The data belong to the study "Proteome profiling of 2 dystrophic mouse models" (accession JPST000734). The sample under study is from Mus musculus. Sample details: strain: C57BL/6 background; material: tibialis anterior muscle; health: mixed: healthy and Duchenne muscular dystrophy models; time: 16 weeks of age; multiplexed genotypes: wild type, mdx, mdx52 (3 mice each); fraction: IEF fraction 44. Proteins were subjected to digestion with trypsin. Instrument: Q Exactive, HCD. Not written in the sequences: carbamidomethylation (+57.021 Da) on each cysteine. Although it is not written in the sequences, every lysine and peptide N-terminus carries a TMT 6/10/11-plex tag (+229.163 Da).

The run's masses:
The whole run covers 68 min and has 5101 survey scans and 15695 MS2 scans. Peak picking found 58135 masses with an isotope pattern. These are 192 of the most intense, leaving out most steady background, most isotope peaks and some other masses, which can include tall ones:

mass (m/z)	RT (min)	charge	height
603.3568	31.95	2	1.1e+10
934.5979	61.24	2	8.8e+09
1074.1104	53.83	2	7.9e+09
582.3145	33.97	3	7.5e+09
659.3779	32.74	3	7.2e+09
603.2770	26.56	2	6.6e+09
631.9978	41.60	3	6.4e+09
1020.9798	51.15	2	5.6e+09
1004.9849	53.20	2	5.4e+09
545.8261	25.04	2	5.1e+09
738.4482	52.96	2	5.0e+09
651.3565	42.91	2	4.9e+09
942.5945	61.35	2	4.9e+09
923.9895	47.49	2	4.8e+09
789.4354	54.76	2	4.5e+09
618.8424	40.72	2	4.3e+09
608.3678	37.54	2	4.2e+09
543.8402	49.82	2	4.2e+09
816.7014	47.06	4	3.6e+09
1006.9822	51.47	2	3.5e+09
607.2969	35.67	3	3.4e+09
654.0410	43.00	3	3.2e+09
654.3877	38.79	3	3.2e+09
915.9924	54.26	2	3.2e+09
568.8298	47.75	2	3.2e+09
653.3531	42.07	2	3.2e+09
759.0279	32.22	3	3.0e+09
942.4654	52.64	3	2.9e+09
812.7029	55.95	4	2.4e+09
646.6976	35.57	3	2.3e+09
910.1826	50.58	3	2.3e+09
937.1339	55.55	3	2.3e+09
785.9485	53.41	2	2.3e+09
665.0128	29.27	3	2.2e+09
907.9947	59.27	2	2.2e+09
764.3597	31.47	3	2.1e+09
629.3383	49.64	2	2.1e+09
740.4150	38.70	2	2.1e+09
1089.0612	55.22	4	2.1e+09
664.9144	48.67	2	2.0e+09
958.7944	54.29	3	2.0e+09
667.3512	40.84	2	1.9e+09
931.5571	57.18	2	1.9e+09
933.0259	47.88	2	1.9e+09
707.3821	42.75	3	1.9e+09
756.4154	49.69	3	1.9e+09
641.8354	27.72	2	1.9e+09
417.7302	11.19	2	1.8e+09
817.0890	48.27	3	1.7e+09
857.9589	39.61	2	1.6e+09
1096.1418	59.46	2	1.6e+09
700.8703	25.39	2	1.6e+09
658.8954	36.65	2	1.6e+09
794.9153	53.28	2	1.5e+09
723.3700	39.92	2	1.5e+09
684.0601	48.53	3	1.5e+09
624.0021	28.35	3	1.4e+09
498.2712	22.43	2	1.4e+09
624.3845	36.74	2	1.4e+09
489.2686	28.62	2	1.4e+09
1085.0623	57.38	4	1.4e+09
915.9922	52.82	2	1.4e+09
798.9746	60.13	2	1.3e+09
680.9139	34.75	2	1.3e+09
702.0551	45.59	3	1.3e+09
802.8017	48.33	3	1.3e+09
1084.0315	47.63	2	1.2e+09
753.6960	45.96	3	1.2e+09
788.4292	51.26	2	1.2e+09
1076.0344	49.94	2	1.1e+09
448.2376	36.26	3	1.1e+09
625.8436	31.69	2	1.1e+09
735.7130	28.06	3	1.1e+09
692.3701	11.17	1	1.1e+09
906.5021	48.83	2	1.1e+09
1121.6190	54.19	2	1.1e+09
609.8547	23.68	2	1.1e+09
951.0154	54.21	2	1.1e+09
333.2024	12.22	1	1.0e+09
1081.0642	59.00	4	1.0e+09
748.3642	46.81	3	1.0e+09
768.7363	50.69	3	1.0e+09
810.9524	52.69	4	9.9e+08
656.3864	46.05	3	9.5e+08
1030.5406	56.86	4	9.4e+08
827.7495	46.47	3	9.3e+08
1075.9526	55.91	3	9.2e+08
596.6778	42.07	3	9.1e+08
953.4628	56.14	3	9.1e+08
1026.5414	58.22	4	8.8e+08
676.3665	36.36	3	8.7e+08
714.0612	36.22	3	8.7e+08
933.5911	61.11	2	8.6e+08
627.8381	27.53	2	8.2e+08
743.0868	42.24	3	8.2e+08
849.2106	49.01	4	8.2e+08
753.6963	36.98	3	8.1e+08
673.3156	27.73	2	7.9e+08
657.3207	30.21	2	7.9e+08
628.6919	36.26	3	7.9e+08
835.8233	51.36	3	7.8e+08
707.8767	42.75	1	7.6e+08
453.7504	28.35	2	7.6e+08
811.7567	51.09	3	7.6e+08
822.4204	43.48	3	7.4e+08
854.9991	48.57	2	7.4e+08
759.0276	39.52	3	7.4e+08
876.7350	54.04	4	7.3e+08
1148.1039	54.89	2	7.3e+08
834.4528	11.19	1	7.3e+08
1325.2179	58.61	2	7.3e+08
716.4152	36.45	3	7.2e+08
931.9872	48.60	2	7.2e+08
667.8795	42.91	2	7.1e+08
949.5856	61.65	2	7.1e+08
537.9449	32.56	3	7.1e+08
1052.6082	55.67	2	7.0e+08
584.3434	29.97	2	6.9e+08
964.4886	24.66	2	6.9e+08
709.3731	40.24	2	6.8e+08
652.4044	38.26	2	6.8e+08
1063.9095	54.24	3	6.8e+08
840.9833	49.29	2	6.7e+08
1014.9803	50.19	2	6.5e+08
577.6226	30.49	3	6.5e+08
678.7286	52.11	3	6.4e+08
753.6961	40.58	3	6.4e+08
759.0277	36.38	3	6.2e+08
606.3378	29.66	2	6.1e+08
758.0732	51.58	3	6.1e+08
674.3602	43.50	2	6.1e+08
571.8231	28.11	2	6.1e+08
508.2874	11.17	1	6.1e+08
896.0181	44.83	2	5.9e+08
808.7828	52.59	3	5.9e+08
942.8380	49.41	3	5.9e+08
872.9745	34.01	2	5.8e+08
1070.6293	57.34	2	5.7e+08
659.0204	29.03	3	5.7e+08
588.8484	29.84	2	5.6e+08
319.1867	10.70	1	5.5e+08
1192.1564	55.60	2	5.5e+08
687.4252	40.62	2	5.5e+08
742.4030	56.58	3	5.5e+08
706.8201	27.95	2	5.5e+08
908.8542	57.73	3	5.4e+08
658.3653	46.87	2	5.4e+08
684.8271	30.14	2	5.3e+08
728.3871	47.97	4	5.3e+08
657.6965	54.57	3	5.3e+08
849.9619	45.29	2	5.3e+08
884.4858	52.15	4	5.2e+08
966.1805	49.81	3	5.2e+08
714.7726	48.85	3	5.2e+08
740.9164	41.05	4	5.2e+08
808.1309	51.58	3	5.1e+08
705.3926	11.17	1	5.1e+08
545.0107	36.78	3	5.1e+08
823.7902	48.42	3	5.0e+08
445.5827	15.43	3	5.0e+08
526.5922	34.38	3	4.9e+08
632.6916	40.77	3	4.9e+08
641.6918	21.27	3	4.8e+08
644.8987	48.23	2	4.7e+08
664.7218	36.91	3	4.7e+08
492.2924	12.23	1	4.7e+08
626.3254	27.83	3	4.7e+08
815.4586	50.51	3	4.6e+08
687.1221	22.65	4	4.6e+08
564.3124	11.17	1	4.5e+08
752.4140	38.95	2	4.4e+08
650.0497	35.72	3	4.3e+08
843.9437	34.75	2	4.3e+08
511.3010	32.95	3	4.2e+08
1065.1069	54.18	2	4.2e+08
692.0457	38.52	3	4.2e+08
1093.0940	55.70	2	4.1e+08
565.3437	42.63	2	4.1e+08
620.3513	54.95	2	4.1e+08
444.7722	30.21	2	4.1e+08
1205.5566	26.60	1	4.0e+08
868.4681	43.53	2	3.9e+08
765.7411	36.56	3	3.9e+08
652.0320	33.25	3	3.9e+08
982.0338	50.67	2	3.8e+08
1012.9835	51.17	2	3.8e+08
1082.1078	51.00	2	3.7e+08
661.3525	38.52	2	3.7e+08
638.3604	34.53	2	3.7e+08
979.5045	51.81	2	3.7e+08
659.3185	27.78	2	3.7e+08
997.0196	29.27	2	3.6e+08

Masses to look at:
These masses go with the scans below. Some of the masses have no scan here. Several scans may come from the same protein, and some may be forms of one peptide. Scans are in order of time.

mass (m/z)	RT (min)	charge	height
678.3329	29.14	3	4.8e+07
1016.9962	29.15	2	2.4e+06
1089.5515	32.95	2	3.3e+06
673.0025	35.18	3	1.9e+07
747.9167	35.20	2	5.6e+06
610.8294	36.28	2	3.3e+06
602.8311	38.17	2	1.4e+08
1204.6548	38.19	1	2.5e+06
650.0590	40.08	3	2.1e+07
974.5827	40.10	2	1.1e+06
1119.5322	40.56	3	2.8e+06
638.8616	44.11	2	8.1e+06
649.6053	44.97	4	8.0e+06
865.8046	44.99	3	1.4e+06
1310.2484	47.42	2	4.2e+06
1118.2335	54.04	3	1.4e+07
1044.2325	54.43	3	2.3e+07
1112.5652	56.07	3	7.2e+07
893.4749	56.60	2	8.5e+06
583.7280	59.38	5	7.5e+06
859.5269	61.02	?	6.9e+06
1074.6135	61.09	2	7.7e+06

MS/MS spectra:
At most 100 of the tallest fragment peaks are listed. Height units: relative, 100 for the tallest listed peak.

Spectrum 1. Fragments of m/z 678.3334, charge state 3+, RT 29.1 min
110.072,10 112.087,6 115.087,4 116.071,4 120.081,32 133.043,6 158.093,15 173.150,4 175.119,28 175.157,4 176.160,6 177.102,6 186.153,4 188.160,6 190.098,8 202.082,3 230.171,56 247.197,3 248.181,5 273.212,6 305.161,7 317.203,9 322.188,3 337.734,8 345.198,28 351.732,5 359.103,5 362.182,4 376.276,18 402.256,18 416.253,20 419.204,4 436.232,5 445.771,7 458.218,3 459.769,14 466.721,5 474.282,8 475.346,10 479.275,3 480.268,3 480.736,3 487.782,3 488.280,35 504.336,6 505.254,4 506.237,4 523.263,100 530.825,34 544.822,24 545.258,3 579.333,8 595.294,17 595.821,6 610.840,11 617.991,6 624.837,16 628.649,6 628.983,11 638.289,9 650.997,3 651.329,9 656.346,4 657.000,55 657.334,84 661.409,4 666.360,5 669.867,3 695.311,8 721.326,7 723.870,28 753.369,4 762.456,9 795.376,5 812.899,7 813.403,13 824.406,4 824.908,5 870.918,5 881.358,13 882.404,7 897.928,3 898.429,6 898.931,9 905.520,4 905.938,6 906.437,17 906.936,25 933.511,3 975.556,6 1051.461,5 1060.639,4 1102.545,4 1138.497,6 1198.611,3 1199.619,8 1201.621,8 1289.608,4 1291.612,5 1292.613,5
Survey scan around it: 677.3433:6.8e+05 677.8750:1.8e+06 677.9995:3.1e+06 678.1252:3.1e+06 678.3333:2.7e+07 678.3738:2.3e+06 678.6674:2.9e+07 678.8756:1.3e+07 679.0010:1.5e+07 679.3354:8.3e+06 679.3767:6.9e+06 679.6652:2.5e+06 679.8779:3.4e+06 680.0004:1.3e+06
Best match: DKESGICM(ox)DSGGFR
Assignment confidence: 99%
Labelled peaks: 112.087 (imm R-NH3) | 120.081 (imm F) | 133.043 (imm C(cam)) | 158.093 (y1-NH3) | 175.119 (y1) | 202.082 (internal-SGG) | 230.171 (whole tag) | 305.161 (y2-NH3) | 317.203 (a1) | 322.188 (y2) | 345.198 (b1) | 351.732 (b2(2+)) | 362.182 (y3-NH3) | 416.253 (b3(2+)) | 419.204 (y4-NH3) | 436.232 (y4) | 459.769 (b4(2+)) | 479.275 (b5-H2O(2+)) | 488.280 (b5(2+)) | 505.254 (y5-H2O) | 506.237 (y5-NH3) | 523.263 (y5) | 544.822 (b6(2+)) | 624.837 (b7(2+)) | 638.289 (y6) | 657.000 (prec-CH4SO(3+)) | 657.334 (prec-CH4SO(3+)+i) | 721.326 (y7-CH4SO) | 881.358 (y8-CH4SO) | 975.556 (b5) | 1051.461 (y10-CH4SO) | 1138.497 (y11-CH4SO)
Likely interfering peptide: SYDTGEVK (2+), giving 376.276 (y1) | 475.346 (y2) | 480.268 (b2) | 595.294 (b3) | 661.409 (y4) | 762.456 (y5) | 882.404 (b6)

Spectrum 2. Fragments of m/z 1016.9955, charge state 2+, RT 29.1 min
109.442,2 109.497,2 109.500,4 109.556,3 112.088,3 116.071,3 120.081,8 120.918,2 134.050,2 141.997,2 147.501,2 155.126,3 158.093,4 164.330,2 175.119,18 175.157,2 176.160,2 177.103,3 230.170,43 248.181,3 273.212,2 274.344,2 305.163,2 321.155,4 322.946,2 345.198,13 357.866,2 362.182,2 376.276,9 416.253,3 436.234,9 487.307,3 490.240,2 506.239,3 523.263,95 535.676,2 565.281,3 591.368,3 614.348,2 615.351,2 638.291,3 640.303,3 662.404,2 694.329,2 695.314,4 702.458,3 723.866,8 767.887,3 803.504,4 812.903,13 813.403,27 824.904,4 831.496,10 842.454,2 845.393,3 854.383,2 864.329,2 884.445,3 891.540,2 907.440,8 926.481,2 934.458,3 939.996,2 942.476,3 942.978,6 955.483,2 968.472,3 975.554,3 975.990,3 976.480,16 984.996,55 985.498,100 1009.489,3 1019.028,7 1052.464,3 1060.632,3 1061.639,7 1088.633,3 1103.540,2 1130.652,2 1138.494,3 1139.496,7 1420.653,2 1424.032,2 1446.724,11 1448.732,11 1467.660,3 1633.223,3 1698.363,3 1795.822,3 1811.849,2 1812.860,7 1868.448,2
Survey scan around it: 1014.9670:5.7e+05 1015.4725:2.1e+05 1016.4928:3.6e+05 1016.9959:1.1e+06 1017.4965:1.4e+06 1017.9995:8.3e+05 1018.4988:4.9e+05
The same neutral mass as scan 1, in a different charge state and at about the same time. The peaks in common include scan 1's b1, b5, y1, y4, y5 and y6.
Best match: DKESGICM(ox)DSGGFR
Assignment confidence: 99%
Labelled peaks: 112.088 (imm R-NH3) | 120.081 (imm F) | 158.093 (y1-NH3) | 175.119 (y1) | 230.170 (whole tag) | 305.163 (y2-NH3) | 345.198 (b1) | 362.182 (y3-NH3) | 436.234 (y4) | 506.239 (y5-NH3) | 523.263 (y5) | 638.291 (y6) | 702.458 (b2) | 803.504 (a3) | 831.496 (b3) | 975.554 (b5) | 984.996 (prec-CH4SO(2+)) | 985.498 (prec-CH4SO(2+)+i) | 1088.633 (b6) | 1138.494 (y11-CH4SO) | 1446.724 (b9-CH4SO)

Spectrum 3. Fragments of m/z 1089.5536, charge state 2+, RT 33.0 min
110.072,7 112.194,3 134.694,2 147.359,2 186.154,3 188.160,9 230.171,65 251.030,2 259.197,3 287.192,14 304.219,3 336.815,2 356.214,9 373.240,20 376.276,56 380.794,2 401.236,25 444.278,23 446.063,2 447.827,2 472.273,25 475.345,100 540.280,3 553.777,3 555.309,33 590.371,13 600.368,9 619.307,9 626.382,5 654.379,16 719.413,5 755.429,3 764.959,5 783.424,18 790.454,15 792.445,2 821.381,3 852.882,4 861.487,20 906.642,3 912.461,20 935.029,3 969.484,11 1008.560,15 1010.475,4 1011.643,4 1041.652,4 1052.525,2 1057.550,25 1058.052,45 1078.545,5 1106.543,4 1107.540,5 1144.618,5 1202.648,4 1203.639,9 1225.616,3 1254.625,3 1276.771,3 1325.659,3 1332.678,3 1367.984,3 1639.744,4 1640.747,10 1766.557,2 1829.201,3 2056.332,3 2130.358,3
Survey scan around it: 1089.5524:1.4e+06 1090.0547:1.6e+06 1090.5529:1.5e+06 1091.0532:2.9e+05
Best match: GNAM(ox)VEEGHFAAEDVK
Assignment confidence: 99%
Labelled peaks: 110.072 (imm H) | 230.171 (whole tag) | 259.197 (a1) | 287.192 (b1) | 373.240 (a2) | 376.276 (y1) | 401.236 (b2) | 444.278 (a3) | 472.273 (b3) | 475.345 (y2) | 555.309 (b4-CH4SO) | 590.371 (y3) | 619.307 (b4) | 654.379 (b5-CH4SO) | 719.413 (y4) | 783.424 (b6-CH4SO) | 790.454 (y5) | 861.487 (y6) | 912.461 (b7-CH4SO) | 969.484 (b8-CH4SO) | 1008.560 (y7) | 1057.550 (prec-CH4SO(2+)) | 1058.052 (prec-CH4SO(2+)+i) | 1106.543 (b9-CH4SO) | 1107.540 (b9-CH4SO+i) | 1202.648 (y9)

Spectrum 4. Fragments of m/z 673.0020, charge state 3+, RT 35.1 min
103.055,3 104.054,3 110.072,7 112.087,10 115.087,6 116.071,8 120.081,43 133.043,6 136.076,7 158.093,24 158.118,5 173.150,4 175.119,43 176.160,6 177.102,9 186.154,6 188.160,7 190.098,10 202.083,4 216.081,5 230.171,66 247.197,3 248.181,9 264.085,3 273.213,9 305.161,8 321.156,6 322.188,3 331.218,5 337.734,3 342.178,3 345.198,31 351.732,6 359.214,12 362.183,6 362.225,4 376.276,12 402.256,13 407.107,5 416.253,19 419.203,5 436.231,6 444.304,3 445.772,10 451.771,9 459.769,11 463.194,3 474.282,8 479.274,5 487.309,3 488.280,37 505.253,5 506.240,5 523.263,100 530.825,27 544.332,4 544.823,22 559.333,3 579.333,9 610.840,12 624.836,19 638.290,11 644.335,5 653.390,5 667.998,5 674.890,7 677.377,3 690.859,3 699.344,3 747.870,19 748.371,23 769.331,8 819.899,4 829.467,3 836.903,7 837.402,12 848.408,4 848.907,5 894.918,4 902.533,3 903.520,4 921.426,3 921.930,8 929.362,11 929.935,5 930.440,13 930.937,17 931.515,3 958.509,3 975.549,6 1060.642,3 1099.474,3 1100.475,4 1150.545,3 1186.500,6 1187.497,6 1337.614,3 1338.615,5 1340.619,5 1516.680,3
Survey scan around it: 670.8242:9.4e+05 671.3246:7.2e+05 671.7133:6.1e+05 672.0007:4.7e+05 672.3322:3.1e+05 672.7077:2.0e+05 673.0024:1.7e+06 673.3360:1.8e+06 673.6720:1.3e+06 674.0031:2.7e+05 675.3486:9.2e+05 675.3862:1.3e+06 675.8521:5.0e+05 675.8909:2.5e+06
Compared with scan 2, the neutral mass is about 15.99 Da lighter. Recurring here: scan 2's b1, b5, y1, y4, y5 and y6.
Best match: DKESGICMDSGGFR
Assignment confidence: 99%
Labelled peaks: 104.054 (imm M) | 112.087 (imm R-NH3) | 120.081 (imm F) | 133.043 (imm C(cam)) | 158.093 (y1-NH3) | 175.119 (y1) | 202.083 (internal-SGG) | 230.171 (whole tag) | 305.161 (y2-NH3) | 322.188 (y2) | 345.198 (b1) | 351.732 (b2(2+)) | 362.183 (y3-NH3) | 407.107 (internal-CMD) | 416.253 (b3(2+)) | 419.203 (y4-NH3) | 436.231 (y4) | 459.769 (b4(2+)) | 479.274 (b5-H2O(2+)) | 487.309 (internal-KE) | 488.280 (b5(2+)) | 505.253 (y5-H2O) | 506.240 (y5-NH3) | 523.263 (y5) | 544.823 (b6(2+)) | 624.836 (b7(2+)) | 638.290 (y6) | 747.870 (b9(2+)) | 748.371 (b9(2+)+i) | 769.331 (y7) | 819.899 (b11(2+)) | 836.903 (y13(2+)) | 837.402 (y13(2+)+i) | 848.408 (b12(2+)) | 848.907 (b12(2+)+i) | 929.362 (y8) | 975.549 (b5) | 1099.474 (y10) | 1100.475 (y10+i) | 1186.500 (y11) | 1187.497 (y11+i)

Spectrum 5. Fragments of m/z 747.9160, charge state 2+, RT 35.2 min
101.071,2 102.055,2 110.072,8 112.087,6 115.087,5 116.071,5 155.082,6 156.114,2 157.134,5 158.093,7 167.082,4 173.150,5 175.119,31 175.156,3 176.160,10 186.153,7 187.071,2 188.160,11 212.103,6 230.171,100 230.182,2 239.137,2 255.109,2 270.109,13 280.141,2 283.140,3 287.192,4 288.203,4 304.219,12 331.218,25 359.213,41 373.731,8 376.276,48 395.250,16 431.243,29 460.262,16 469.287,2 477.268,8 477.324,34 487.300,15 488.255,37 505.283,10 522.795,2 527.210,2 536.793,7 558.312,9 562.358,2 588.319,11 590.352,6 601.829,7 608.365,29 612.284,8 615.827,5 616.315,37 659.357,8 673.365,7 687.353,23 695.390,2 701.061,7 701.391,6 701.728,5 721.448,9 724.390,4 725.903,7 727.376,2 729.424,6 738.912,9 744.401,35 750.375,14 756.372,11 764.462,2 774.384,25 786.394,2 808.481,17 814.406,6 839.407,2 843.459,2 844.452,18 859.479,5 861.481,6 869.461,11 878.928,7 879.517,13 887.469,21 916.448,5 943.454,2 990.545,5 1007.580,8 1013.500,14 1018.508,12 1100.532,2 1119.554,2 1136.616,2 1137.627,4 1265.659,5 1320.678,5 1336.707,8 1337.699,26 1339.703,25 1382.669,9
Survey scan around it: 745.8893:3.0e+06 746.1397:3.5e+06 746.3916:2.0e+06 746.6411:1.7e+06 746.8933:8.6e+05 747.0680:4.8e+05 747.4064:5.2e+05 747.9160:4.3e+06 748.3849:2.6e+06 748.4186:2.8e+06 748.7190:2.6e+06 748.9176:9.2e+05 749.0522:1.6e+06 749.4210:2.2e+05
Best match: EEQASLMTK
Assignment confidence: 99%
Labelled peaks: 101.071 (imm Q) | 102.055 (imm E) | 230.171 (whole tag) | 331.218 (a1) | 359.213 (b1) | 376.276 (y1) | 460.262 (a2) | 477.324 (y2) | 488.255 (b2) | 588.319 (a3) | 590.352 (y3-H2O) | 608.365 (y3) | 616.315 (b3) | 659.357 (a4) | 687.353 (b4) | 721.448 (y4) | 738.912 (prec-H2O(2+)) | 756.372 (b5-H2O) | 774.384 (b5) | 808.481 (y5) | 859.479 (a6) | 869.461 (b6-H2O) | 879.517 (y6) | 887.469 (b6) | 990.545 (y7-NH3) | 1007.580 (y7) | 1018.508 (b7) | 1119.554 (b8) | 1136.616 (y8)

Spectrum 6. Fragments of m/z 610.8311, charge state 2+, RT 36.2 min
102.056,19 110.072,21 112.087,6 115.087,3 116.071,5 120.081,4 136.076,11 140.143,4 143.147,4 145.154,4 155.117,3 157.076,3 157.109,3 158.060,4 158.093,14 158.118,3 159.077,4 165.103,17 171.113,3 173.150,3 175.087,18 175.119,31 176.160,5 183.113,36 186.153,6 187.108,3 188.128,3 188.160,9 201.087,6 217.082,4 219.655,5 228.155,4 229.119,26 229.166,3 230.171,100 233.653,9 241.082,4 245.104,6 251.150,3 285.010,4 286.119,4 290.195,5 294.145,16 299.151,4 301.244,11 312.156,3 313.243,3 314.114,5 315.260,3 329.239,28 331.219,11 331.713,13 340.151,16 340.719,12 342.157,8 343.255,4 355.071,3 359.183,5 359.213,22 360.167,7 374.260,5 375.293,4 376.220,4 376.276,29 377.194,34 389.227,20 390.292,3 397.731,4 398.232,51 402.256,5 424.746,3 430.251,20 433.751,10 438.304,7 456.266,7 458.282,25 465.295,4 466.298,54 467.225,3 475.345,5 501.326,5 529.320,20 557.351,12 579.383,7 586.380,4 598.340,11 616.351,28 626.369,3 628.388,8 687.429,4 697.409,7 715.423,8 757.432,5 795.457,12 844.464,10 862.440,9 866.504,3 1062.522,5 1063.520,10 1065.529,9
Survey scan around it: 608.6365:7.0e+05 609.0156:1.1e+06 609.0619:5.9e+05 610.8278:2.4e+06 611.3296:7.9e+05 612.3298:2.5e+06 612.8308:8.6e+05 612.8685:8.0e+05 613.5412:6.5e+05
Best match: EAVSVEW(ox)R
Assignment confidence: 90%
Labelled peaks: 102.056 (imm E) | 112.087 (imm R-NH3) | 157.109 (y1-H2O) | 158.093 (y1-NH3) | 175.119 (y1) | 230.171 (whole tag) | 331.219 (a1) | 359.183 (y2-H2O) | 359.213 (b1) | 360.167 (y2-NH3) | 377.194 (y2) | 402.256 (a2) | 430.251 (b2) | 501.326 (a3) | 529.320 (b3) | 598.340 (b4-H2O) | 616.351 (b4) | 687.429 (a5) | 697.409 (b5-H2O) | 715.423 (b5) | 844.464 (b6) | 862.440 (y7)

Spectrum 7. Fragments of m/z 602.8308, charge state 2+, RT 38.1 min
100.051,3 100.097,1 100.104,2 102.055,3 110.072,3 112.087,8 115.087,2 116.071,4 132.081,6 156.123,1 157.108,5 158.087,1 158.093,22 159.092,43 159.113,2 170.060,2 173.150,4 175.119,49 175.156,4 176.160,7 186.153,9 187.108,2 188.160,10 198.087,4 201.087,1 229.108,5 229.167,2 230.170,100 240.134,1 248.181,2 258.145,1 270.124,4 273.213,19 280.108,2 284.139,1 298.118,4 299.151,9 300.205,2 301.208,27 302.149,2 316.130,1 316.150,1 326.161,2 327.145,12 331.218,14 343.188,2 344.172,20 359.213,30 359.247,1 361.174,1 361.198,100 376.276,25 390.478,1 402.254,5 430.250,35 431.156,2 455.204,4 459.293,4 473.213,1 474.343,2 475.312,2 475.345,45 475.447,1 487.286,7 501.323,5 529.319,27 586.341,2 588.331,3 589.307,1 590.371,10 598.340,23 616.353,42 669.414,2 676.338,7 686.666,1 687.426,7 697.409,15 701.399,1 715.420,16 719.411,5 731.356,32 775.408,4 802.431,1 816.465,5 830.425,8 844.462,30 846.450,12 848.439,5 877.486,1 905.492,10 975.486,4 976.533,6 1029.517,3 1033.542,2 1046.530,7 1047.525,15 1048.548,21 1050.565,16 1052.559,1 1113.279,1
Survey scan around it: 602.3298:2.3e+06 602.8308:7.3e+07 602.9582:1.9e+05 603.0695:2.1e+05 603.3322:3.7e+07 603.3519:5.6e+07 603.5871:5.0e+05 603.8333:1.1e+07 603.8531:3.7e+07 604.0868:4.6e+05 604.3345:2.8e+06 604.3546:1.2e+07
Against scan 6, this peptide measures about 16.00 Da lighter. Recurring here: scan 6's b1, b2, b3, b4, b5, b6 and y1. Moved by the same mass: scan 6's y2 to 361.198, y7 to 846.450.
Best match: EAVSVEWR
Assignment confidence: 99%
Labelled peaks: 102.055 (imm E) | 112.087 (imm R-NH3) | 157.108 (y1-H2O) | 158.093 (y1-NH3) | 159.092 (imm W) | 159.113 (internal-VS-CO) | 175.119 (y1) | 187.108 (internal-VS) | 230.170 (whole tag) | 240.134 (internal-AVS-H2O) | 258.145 (internal-AVS) | 298.118 (internal-EW-H2O) | 316.130 (internal-EW) | 316.150 (internal-SVE) | 331.218 (a1) | 343.188 (y2-H2O) | 344.172 (y2-NH3) | 359.213 (b1) | 361.198 (y2) | 402.254 (a2) | 430.250 (b2) | 473.213 (y3-NH3) | 501.323 (a3) | 529.319 (b3) | 589.307 (y4) | 598.340 (b4-H2O) | 616.353 (b4) | 676.338 (y5) | 687.426 (a5) | 697.409 (b5-H2O) | 715.420 (b5) | 775.408 (y6) | 816.465 (a6) | 844.462 (b6) | 846.450 (y7)

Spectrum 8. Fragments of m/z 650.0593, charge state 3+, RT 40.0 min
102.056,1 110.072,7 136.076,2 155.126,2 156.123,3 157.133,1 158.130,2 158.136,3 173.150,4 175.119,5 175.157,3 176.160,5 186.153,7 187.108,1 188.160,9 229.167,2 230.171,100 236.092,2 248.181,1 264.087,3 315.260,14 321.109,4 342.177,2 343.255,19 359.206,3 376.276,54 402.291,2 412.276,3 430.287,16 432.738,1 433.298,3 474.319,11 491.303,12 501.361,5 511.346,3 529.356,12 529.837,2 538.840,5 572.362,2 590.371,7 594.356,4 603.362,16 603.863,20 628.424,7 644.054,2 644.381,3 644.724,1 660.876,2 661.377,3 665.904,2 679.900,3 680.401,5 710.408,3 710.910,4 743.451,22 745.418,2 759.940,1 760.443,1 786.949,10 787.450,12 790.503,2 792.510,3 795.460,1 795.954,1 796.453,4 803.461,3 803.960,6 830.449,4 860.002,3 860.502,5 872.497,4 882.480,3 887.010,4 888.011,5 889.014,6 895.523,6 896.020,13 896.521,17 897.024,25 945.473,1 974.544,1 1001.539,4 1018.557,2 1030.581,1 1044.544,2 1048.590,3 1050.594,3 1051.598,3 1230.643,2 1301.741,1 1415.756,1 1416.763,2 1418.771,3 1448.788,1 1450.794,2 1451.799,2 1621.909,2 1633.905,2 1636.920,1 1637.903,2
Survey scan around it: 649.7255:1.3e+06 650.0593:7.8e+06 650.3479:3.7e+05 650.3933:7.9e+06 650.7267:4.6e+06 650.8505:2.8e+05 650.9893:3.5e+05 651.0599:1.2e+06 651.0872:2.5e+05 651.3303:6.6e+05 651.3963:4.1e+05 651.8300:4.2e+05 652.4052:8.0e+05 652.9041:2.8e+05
Best match: LSVVDQ(deam)EKVDK
Assignment confidence: 99%
Labelled peaks: 102.056 (imm E) | 230.171 (whole tag) | 315.260 (a1) | 343.255 (b1) | 376.276 (y1) | 402.291 (a2) | 412.276 (b2-H2O) | 430.287 (b2) | 474.319 (y4(2+)) | 491.303 (y2) | 501.361 (a3) | 511.346 (b3-H2O) | 529.356 (b3) | 529.837 (y5-H2O(2+)) | 538.840 (y5(2+)) | 572.362 (y3-H2O) | 590.371 (y3) | 594.356 (y6-H2O(2+)) | 603.362 (y6(2+)) | 603.863 (y6(2+)+i) | 628.424 (b4) | 644.054 (prec-H2O(3+)) | 644.381 (prec-NH3(3+)) | 660.876 (y7(2+)) | 661.377 (y7(2+)+i) | 679.900 (b8(2+)) | 710.408 (y8(2+)) | 710.910 (y8(2+)+i) | 743.451 (b5) | 759.940 (y9(2+)) | 760.443 (y9(2+)+i) | 786.949 (b10(2+)) | 787.450 (b10(2+)+i) | 803.461 (y10(2+)) | 872.497 (b6) | 1001.539 (b7)

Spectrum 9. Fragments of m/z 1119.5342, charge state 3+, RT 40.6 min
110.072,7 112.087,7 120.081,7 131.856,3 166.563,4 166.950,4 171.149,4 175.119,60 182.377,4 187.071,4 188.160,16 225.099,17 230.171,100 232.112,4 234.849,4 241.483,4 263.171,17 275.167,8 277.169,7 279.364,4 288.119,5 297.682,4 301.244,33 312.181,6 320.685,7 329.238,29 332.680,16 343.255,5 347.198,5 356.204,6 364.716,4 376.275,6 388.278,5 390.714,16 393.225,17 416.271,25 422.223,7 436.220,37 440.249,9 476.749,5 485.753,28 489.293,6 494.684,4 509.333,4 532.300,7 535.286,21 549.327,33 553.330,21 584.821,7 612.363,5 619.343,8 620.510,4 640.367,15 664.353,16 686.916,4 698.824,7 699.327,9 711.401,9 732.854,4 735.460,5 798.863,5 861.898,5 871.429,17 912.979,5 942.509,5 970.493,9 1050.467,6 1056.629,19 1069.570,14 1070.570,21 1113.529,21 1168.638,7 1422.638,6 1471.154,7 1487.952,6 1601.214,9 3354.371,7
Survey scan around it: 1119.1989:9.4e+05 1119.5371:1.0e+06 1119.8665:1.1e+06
Best match: VSHSACVVVSGTESEAESSSGGELDDAFRR at M+2
Assignment confidence: 99%
Labelled peaks: 110.072 (imm H) | 112.087 (imm R-NH3) | 120.081 (imm F) | 175.119 (y1) | 187.071 (internal-GE) | 225.099 (internal-SH) | 230.171 (whole tag) | 275.167 (y4(2+)) | 277.169 (b3(2+)) | 288.119 (internal-GTE) | 301.244 (a1) | 320.685 (b4(2+)) | 329.238 (b1) | 332.680 (y5(2+)) | 347.198 (b5-H2O(2+)) | 356.204 (b5(2+)) | 388.278 (a2) | 416.271 (b2) | 436.220 (b6(2+)) | 476.749 (b7-H2O(2+)) | 485.753 (b7(2+)) | 532.300 (y4-NH3) | 535.286 (b8(2+)) | 549.327 (y4) | 553.330 (b3) | 584.821 (b9(2+)) | 640.367 (b4) | 664.353 (y5) | 698.824 (y13(2+)) | 699.327 (y13(2+)+i) | 711.401 (b5) | 798.863 (y15(2+)) | 871.429 (b6) | 942.509 (a7) | 970.493 (b7) | 1050.467 (y20(2+)) | 1069.570 (b8) | 1070.570 (b8+i) | 1168.638 (b9)

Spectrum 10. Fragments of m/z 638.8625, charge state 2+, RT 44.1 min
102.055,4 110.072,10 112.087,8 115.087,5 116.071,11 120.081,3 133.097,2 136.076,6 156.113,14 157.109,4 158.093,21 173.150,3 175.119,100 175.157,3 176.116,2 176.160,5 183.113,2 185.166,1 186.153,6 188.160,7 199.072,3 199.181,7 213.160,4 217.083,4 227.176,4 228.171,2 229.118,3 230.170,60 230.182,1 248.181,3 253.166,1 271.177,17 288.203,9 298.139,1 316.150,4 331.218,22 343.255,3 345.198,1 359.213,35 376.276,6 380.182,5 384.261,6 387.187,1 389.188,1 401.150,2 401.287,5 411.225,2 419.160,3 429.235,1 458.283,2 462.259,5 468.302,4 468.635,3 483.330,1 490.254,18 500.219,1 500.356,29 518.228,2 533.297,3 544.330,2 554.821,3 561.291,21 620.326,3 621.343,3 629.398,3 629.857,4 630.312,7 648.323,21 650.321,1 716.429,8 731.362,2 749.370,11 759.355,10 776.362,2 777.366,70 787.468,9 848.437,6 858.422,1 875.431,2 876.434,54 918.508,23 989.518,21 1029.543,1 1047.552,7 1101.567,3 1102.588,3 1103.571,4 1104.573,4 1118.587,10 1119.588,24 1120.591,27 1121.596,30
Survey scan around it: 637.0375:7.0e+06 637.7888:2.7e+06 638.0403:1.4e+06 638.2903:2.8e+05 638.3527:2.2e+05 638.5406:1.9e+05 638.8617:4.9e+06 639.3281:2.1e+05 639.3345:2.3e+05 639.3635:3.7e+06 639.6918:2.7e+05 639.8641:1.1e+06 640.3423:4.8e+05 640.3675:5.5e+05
Best match: EMASEVLLR
Assignment confidence: 99%
Labelled peaks: 102.055 (imm E) | 112.087 (imm R-NH3) | 157.109 (y1-H2O) | 158.093 (y1-NH3) | 175.119 (y1) | 185.166 (internal-VL-CO) | 199.072 (internal-SE-H2O) | 199.181 (internal-LL-CO) | 213.160 (internal-VL) | 217.083 (internal-SE) | 227.176 (internal-LL) | 229.118 (internal-EV) | 230.170 (whole tag) | 271.177 (y2-NH3) | 288.203 (y2) | 298.139 (internal-SEV-H2O) | 316.150 (internal-SEV) | 331.218 (a1) | 359.213 (b1) | 384.261 (y3-NH3) | 387.187 (internal-ASEV) | 401.287 (y3) | 419.160 (internal-MASE) | 429.235 (internal-SEVL) | 462.259 (a2) | 483.330 (y4-NH3) | 490.254 (b2) | 500.356 (y4) | 533.297 (a3) | 561.291 (b3) | 620.326 (a4) | 629.398 (y5) | 629.857 (prec-H2O(2+)) | 630.312 (b4-H2O) | 648.323 (b4) | 716.429 (y6) | 749.370 (a5) | 759.355 (b5-H2O) | 777.366 (b5) | 787.468 (y7) | 848.437 (a6) | 858.422 (b6-H2O) | 876.434 (b6) | 918.508 (y8) | 989.518 (b7)

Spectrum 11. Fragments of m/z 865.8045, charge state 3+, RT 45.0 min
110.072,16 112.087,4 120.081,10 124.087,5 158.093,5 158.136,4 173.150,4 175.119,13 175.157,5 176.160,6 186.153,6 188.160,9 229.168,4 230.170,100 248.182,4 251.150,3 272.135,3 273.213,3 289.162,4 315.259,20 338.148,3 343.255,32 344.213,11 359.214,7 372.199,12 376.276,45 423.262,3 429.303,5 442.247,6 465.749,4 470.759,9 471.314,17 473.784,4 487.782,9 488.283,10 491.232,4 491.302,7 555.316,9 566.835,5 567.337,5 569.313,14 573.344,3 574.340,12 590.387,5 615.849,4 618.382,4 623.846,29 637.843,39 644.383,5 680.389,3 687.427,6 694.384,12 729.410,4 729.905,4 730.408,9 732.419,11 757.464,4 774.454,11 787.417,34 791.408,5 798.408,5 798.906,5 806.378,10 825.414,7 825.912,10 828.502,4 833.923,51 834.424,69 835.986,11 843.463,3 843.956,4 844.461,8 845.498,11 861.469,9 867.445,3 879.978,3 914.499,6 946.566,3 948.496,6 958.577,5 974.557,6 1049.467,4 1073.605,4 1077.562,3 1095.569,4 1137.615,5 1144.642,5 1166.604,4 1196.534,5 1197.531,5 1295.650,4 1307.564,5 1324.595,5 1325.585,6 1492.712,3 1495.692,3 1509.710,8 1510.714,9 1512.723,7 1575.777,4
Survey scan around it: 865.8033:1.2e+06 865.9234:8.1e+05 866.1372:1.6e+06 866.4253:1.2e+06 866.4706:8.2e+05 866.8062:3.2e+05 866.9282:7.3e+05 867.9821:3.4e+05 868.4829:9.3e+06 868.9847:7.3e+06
Best match: EKEEYHLADLASLM(ox)DK
Assignment confidence: 99%
Labelled peaks: 110.072 (imm H) | 230.170 (whole tag) | 359.214 (b1) | 376.276 (y1) | 423.262 (b3(2+)) | 487.782 (b4(2+)) | 488.283 (b4(2+)+i) | 491.302 (y2) | 569.313 (b5(2+)) | 574.340 (y3-CH4SO) | 637.843 (b6(2+)) | 687.427 (y4-CH4SO) | 694.384 (b7(2+)) | 729.905 (b8(2+)) | 774.454 (y5-CH4SO) | 787.417 (b9(2+)) | 843.956 (b10(2+)) | 845.498 (y6-CH4SO) | 946.566 (a4) | 958.577 (y7-CH4SO) | 974.557 (b4) | 1073.605 (y8-CH4SO) | 1137.615 (b5) | 1144.642 (y9-CH4SO)
Likely interfering peptide: IQFNESFAEM(ox)NR (2+), giving 175.119 (y1) | 289.162 (y2) | 471.314 (b2) | 618.382 (b3) | 732.419 (b4) | 861.469 (b5) | 948.496 (b6) | 1095.569 (b7) | 1166.604 (b8) | 1295.650 (b9)

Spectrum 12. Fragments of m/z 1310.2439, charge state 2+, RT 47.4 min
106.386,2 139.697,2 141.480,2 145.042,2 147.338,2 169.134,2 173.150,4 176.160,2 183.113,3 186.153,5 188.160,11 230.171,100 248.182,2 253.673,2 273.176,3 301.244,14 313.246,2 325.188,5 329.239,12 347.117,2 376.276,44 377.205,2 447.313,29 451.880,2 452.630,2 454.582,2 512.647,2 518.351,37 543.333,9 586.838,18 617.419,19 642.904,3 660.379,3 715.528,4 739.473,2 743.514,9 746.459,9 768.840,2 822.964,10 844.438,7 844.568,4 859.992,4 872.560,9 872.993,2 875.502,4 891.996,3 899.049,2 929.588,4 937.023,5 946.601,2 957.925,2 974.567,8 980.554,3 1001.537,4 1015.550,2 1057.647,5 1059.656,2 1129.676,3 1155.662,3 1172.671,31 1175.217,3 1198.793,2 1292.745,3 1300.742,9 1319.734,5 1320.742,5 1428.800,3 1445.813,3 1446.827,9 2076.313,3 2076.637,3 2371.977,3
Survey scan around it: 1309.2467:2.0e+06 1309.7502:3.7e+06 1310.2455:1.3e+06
Best match: VGKEGQDFPVQ(deam)VEEVAAK at M+1
Assignment confidence: 85%
Alternatives: VGKEGQDFPVQVEEVAAK at M+2, probability 5%
The extra dalton could be deamidation or an isotope peak.
Labelled peaks, taking the likeliest candidate: 230.171 (whole tag) | 301.244 (a1) | 329.239 (b1) | 376.276 (y1) | 447.313 (y2) | 518.351 (y3) | 617.419 (y4) | 715.528 (a3) | 743.514 (b3) | 746.459 (y5) | 822.964 (b11(2+)) | 844.568 (a4) | 872.560 (b4) | 875.502 (y6) | 929.588 (b5) | 937.023 (b13(2+)) | 974.567 (y7) | 1001.537 (b14(2+)) | 1057.647 (b6) | 1155.662 (b7-NH3) | 1172.671 (b7) | 1300.742 (prec-H2O(2+)) | 1319.734 (b8) | 1320.742 (b8+i) | 1428.800 (y11-H2O) | 1446.827 (y11)

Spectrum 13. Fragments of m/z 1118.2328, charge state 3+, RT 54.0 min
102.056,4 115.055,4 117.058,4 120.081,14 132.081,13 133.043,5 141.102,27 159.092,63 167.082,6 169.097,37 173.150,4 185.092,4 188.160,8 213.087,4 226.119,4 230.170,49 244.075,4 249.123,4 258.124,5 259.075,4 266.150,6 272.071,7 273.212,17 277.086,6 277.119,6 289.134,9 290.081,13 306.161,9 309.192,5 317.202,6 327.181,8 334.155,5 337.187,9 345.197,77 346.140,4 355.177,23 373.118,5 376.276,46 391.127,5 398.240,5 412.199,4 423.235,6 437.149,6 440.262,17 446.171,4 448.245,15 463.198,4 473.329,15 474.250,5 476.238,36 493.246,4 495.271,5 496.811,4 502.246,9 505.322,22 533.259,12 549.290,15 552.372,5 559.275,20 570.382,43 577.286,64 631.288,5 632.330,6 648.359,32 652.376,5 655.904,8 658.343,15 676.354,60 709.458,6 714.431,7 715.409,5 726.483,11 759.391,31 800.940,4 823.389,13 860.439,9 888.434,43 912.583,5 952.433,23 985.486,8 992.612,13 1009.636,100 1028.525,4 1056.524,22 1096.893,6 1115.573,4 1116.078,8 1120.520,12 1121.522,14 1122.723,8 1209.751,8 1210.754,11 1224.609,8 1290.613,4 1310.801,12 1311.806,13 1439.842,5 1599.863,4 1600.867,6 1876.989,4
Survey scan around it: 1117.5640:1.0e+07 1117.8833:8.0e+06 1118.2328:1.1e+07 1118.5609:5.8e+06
Best match: DMTVM(ox)EPAPAWFECETSIPSVRPPK at M+3
Assignment confidence: 99%
Labelled peaks: 102.056 (imm E) | 120.081 (imm F) | 133.043 (imm C(cam)) | 141.102 (internal-PA-CO) | 159.092 (imm W) | 167.082 (internal-PS-H2O) | 169.097 (internal-PA) | 185.092 (internal-PS) | 230.170 (whole tag) | 249.123 (internal-FE-CO) | 258.124 (internal-AW) | 259.075 (internal-M(ox)E-H2O) | 266.150 (internal-PAP) | 272.071 (internal-EC-H2O) | 277.086 (internal-M(ox)E) | 277.119 (internal-FE) | 290.081 (internal-EC) | 306.161 (internal-WF-CO) | 317.202 (a1) | 334.155 (internal-WF) | 337.187 (internal-PAPA) | 345.197 (b1) | 355.177 (internal-PAW) | 373.118 (internal-CET-H2O) | 376.276 (y1) | 391.127 (internal-CET) | 437.149 (internal-FEC) | 440.262 (internal-PSVR) | 448.245 (a2) | 463.198 (internal-WFE) | 473.329 (y2) | 476.238 (b2) | 496.811 (y7-NH3(2+)) | 502.246 (internal-PAWF) | 505.322 (y7(2+)) | 549.290 (a3) | 552.372 (y3-H2O) | 559.275 (b3-H2O) | 570.382 (y3) | 577.286 (b3) | 631.288 (internal-PAWFE) | 648.359 (a4) | 655.904 (y10(2+)) | 658.343 (b4-H2O) | 676.354 (b4) | 709.458 (y4-NH3) | 726.483 (y4) | 759.391 (b5-CH4SO) | 823.389 (b5) | 888.434 (b6-CH4SO) | 912.583 (y6) | 952.433 (b6) | 985.486 (b7-CH4SO) | 992.612 (y7-NH3) | 1009.636 (y7) | 1056.524 (b8-CH4SO) | 1115.573 (y17(2+)) | 1116.078 (y17(2+)+i) | 1120.520 (b8) | 1121.522 (b8+i) | 1122.723 (y8) | 1209.751 (y9) | 1210.754 (y9+i) | 1224.609 (b10-CH4SO) | 1310.801 (y10) | 1311.806 (y10+i) | 1439.842 (y11) | 1599.863 (y12) | 1600.867 (y12+i)

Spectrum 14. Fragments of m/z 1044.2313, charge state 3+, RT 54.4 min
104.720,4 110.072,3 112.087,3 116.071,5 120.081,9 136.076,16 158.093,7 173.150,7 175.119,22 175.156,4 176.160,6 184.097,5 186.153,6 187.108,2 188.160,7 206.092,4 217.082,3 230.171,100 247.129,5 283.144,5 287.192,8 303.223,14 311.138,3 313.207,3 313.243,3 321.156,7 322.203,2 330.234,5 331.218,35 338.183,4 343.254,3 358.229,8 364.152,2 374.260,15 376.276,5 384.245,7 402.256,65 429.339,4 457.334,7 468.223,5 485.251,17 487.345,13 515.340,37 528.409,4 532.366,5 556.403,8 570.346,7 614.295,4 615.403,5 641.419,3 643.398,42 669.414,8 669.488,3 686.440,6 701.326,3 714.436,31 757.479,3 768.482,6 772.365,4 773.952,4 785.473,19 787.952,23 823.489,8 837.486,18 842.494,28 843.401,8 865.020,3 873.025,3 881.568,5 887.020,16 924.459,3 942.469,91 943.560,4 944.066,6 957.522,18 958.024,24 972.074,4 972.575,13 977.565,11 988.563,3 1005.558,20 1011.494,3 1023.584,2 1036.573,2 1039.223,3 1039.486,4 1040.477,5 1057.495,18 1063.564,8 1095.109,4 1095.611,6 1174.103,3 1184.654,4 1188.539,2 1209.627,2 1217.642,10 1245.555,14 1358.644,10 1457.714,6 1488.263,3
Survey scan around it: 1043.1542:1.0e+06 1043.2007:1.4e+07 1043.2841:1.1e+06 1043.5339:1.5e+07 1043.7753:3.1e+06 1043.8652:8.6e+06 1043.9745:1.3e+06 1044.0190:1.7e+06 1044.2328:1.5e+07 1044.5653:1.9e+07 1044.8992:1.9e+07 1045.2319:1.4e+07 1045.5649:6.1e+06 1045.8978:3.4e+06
Best match: TAIQAAGYPDKVVIGMDVAASEFYR
Assignment confidence: 99%
Labelled peaks: 112.087 (imm R-NH3) | 120.081 (imm F) | 136.076 (imm Y) | 158.093 (y1-NH3) | 175.119 (y1) | 217.082 (internal-SE) | 230.171 (whole tag) | 283.144 (internal-FY-CO) | 303.223 (a1) | 311.138 (internal-FY) | 321.156 (y2-NH3) | 331.218 (b1) | 338.183 (y2) | 364.152 (internal-SEF) | 374.260 (a2) | 384.245 (b2-H2O) | 402.256 (b2) | 429.339 (internal-KV-CO) | 457.334 (internal-KV) | 468.223 (y3-NH3) | 485.251 (y3) | 487.345 (a3) | 515.340 (b3) | 556.403 (internal-KVV) | 570.346 (internal-PDK) | 614.295 (y4) | 615.403 (a4) | 643.398 (b4) | 669.414 (internal-PDKV) | 669.488 (internal-KVVI) | 686.440 (a5) | 701.326 (y5) | 714.436 (b5) | 757.479 (a6) | 768.482 (internal-PDKVV) | 772.365 (y6) | 785.473 (b6) | 787.952 (b11(2+)) | 837.486 (b12(2+)) | 842.494 (b7) | 843.401 (y7) | 881.568 (internal-PDKVVI) | 887.020 (b13(2+)) | 924.459 (y8-H2O) | 942.469 (y8) | 943.560 (b14(2+)) | 944.066 (b14(2+)+i) | 957.522 (y15(2+)) | 958.024 (y15(2+)+i) | 972.074 (b15(2+)) | 977.565 (a8) | 1005.558 (b8) | 1039.486 (y9-H2O) | 1040.477 (y9-NH3) | 1057.495 (y9) | 1063.564 (y17(2+)) | 1095.109 (b17(2+)) | 1095.611 (b17(2+)+i) | 1188.539 (y10) | 1217.642 (b10) | 1245.555 (y11) | 1358.644 (y12) | 1457.714 (y13)

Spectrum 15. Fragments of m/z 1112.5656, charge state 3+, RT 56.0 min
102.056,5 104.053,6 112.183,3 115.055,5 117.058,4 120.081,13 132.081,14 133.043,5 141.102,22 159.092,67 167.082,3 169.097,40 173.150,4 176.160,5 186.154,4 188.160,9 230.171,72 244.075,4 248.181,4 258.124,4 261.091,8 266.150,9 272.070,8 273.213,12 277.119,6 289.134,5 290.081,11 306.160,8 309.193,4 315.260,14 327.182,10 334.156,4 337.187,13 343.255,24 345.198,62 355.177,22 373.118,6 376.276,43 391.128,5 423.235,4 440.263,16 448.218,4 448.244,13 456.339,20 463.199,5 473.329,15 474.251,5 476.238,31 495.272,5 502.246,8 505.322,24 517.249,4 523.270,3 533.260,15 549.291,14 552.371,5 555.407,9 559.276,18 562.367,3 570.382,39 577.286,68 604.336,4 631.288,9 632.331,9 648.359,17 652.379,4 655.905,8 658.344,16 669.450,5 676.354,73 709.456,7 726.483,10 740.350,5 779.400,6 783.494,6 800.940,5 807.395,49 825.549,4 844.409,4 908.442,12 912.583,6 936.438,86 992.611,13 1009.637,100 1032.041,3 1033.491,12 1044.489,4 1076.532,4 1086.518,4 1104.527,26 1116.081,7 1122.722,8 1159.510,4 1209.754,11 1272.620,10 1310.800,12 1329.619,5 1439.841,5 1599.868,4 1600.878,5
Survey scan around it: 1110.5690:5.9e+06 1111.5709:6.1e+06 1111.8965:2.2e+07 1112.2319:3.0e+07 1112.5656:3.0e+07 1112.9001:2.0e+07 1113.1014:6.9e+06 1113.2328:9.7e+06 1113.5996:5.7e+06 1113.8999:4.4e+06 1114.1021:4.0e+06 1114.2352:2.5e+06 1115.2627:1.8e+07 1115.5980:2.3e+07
Best match: DMTVMEPAPAWFECETSIPSVRPPK at M+2
Assignment confidence: 99%
Labelled peaks: 102.056 (imm E) | 104.053 (imm M) | 120.081 (imm F) | 133.043 (imm C(cam)) | 141.102 (internal-PA-CO) | 159.092 (imm W) | 169.097 (internal-PA) | 230.171 (whole tag) | 258.124 (internal-AW) | 261.091 (internal-ME) | 266.150 (internal-PAP) | 272.070 (internal-EC-H2O) | 277.119 (internal-FE) | 290.081 (internal-EC) | 306.160 (internal-WF-CO) | 334.156 (internal-WF) | 337.187 (internal-PAPA) | 345.198 (b1) | 355.177 (internal-PAW) | 373.118 (internal-CET-H2O) | 376.276 (y1) | 391.128 (internal-CET) | 440.263 (internal-PSVR) | 448.244 (a2) | 463.199 (internal-WFE) | 473.329 (y2) | 476.238 (b2) | 502.246 (internal-PAWF) | 505.322 (y7(2+)) | 523.270 (internal-PAPAW) | 549.291 (a3) | 552.371 (y3-H2O) | 559.276 (b3-H2O) | 570.382 (y3) | 577.286 (b3) | 631.288 (internal-PAWFE) | 648.359 (a4) | 655.905 (y10(2+)) | 658.344 (b4-H2O) | 676.354 (b4) | 709.456 (y4-NH3) | 726.483 (y4) | 779.400 (a5) | 807.395 (b5) | 825.549 (y5) | 908.442 (a6) | 912.583 (y6) | 936.438 (b6) | 992.611 (y7-NH3) | 1009.637 (y7) | 1033.491 (b7) | 1076.532 (a8) | 1086.518 (b8-H2O) | 1104.527 (b8) | 1122.722 (y8) | 1209.754 (y9) | 1272.620 (b10) | 1310.800 (y10) | 1439.841 (y11) | 1599.868 (y12) | 1600.878 (y12+i)

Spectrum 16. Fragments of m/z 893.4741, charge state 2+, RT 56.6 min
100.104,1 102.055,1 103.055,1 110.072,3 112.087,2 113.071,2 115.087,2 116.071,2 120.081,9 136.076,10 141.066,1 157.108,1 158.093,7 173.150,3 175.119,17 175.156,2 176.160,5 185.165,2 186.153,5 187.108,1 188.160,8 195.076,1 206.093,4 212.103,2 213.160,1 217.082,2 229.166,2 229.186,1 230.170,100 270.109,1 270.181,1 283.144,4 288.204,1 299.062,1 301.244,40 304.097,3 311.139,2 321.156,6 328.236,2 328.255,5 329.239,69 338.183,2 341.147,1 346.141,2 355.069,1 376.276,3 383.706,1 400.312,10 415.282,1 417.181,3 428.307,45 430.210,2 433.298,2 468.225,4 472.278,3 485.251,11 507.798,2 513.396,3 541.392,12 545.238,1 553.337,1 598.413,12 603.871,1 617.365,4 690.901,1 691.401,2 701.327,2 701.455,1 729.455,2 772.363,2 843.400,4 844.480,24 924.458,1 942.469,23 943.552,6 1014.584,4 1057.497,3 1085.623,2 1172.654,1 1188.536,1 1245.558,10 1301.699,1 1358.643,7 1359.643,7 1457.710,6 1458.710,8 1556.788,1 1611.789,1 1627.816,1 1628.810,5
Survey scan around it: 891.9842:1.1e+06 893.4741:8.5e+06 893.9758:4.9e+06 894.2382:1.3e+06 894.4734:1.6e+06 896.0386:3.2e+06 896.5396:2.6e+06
Compared with scan 14, the neutral mass is about 1344.74 Da lighter. The peaks in common include scan 14's y6, y7, y8, y9, y10, y11, y12 and y13.
Best match: VVIGMDVAASEFYR
Assignment confidence: 99%
Labelled peaks: 102.055 (imm E) | 112.087 (imm R-NH3) | 120.081 (imm F) | 136.076 (imm Y) | 157.108 (y1-H2O) | 158.093 (y1-NH3) | 175.119 (y1) | 185.165 (internal-VI-CO) | 213.160 (internal-VI) | 217.082 (internal-SE) | 230.170 (whole tag) | 270.181 (internal-VIG) | 283.144 (internal-FY-CO) | 301.244 (a1) | 304.097 (internal-GMD) | 311.139 (internal-FY) | 321.156 (y2-NH3) | 329.239 (b1) | 338.183 (y2) | 346.141 (internal-MDV) | 400.312 (a2) | 417.181 (internal-IGMD) | 428.307 (b2) | 468.225 (y3-NH3) | 485.251 (y3) | 513.396 (a3) | 541.392 (b3) | 598.413 (b4) | 701.327 (y5) | 701.455 (a5) | 729.455 (b5) | 772.363 (y6) | 843.400 (y7) | 844.480 (b6) | 924.458 (y8-H2O) | 942.469 (y8) | 943.552 (b7) | 1014.584 (b8) | 1057.497 (y9) | 1085.623 (b9) | 1172.654 (b10) | 1188.536 (y10) | 1245.558 (y11) | 1301.699 (b11) | 1358.643 (y12) | 1359.643 (y12+i) | 1457.710 (y13) | 1458.710 (y13+i)

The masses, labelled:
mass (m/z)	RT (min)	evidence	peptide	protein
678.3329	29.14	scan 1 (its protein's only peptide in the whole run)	DKESGICM(ox)DSGGFR	Scrn2 (rests on one peptide)
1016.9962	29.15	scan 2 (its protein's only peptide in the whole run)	DKESGICM(ox)DSGGFR	Scrn2 (rests on one peptide)
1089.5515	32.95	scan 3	GNAM(ox)VEEGHFAAEDVK	Sptan1
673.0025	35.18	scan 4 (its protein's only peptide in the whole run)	DKESGICMDSGGFR	Scrn2 (rests on one peptide)
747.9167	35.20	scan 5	EEQASLMTK	Obscn
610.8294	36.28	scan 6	EAVSVEW(ox)R	Obscn
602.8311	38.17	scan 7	EAVSVEWR	Obscn
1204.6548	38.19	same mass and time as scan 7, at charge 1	EAVSVEWR	Obscn
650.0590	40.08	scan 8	LSVVDQ(deam)EKVDK	Eno3
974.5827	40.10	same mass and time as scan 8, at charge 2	LSVVDQ(deam)EKVDK	Eno3
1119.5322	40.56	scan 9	VSHSACVVVSGTESEAESSSGGELDDAFRR at M+2	Obscn
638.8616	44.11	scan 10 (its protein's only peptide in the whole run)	EMASEVLLR	Dffa (rests on one peptide)
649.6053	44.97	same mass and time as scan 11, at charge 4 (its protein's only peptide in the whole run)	EKEEYHLADLASLM(ox)DK	Mrps27 (rests on one peptide)
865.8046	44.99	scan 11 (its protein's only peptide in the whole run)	EKEEYHLADLASLM(ox)DK	Mrps27 (rests on one peptide)
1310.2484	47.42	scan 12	VGKEGQDFPVQ(deam)VEEVAAK at M+1	Obscn
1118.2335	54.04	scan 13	DMTVM(ox)EPAPAWFECETSIPSVRPPK at M+3	Obscn
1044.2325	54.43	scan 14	TAIQAAGYPDKVVIGMDVAASEFYR	Eno3
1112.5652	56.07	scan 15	DMTVMEPAPAWFECETSIPSVRPPK at M+2	Obscn
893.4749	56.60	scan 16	VVIGMDVAASEFYR	Eno3 (or a close relative)
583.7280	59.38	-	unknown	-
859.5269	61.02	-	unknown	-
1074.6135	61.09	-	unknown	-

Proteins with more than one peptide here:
- Scans 5, 6, 7, 9, 12, 13 and 15: 5 peptides of Obscurin (Obscn, A2AAJ9). These scans cover residues 2226-2243, 2819-2843, 4950-4957, 5929-5958 and 7878-7886 of its 8886 residues.
- Scans 8, 14 and 16: 3 peptides of Beta-enolase (Eno3, P21550). These scans cover residues 82-92 and 229-253 of its 434 residues. 1 of the peptides could also come from a close relative.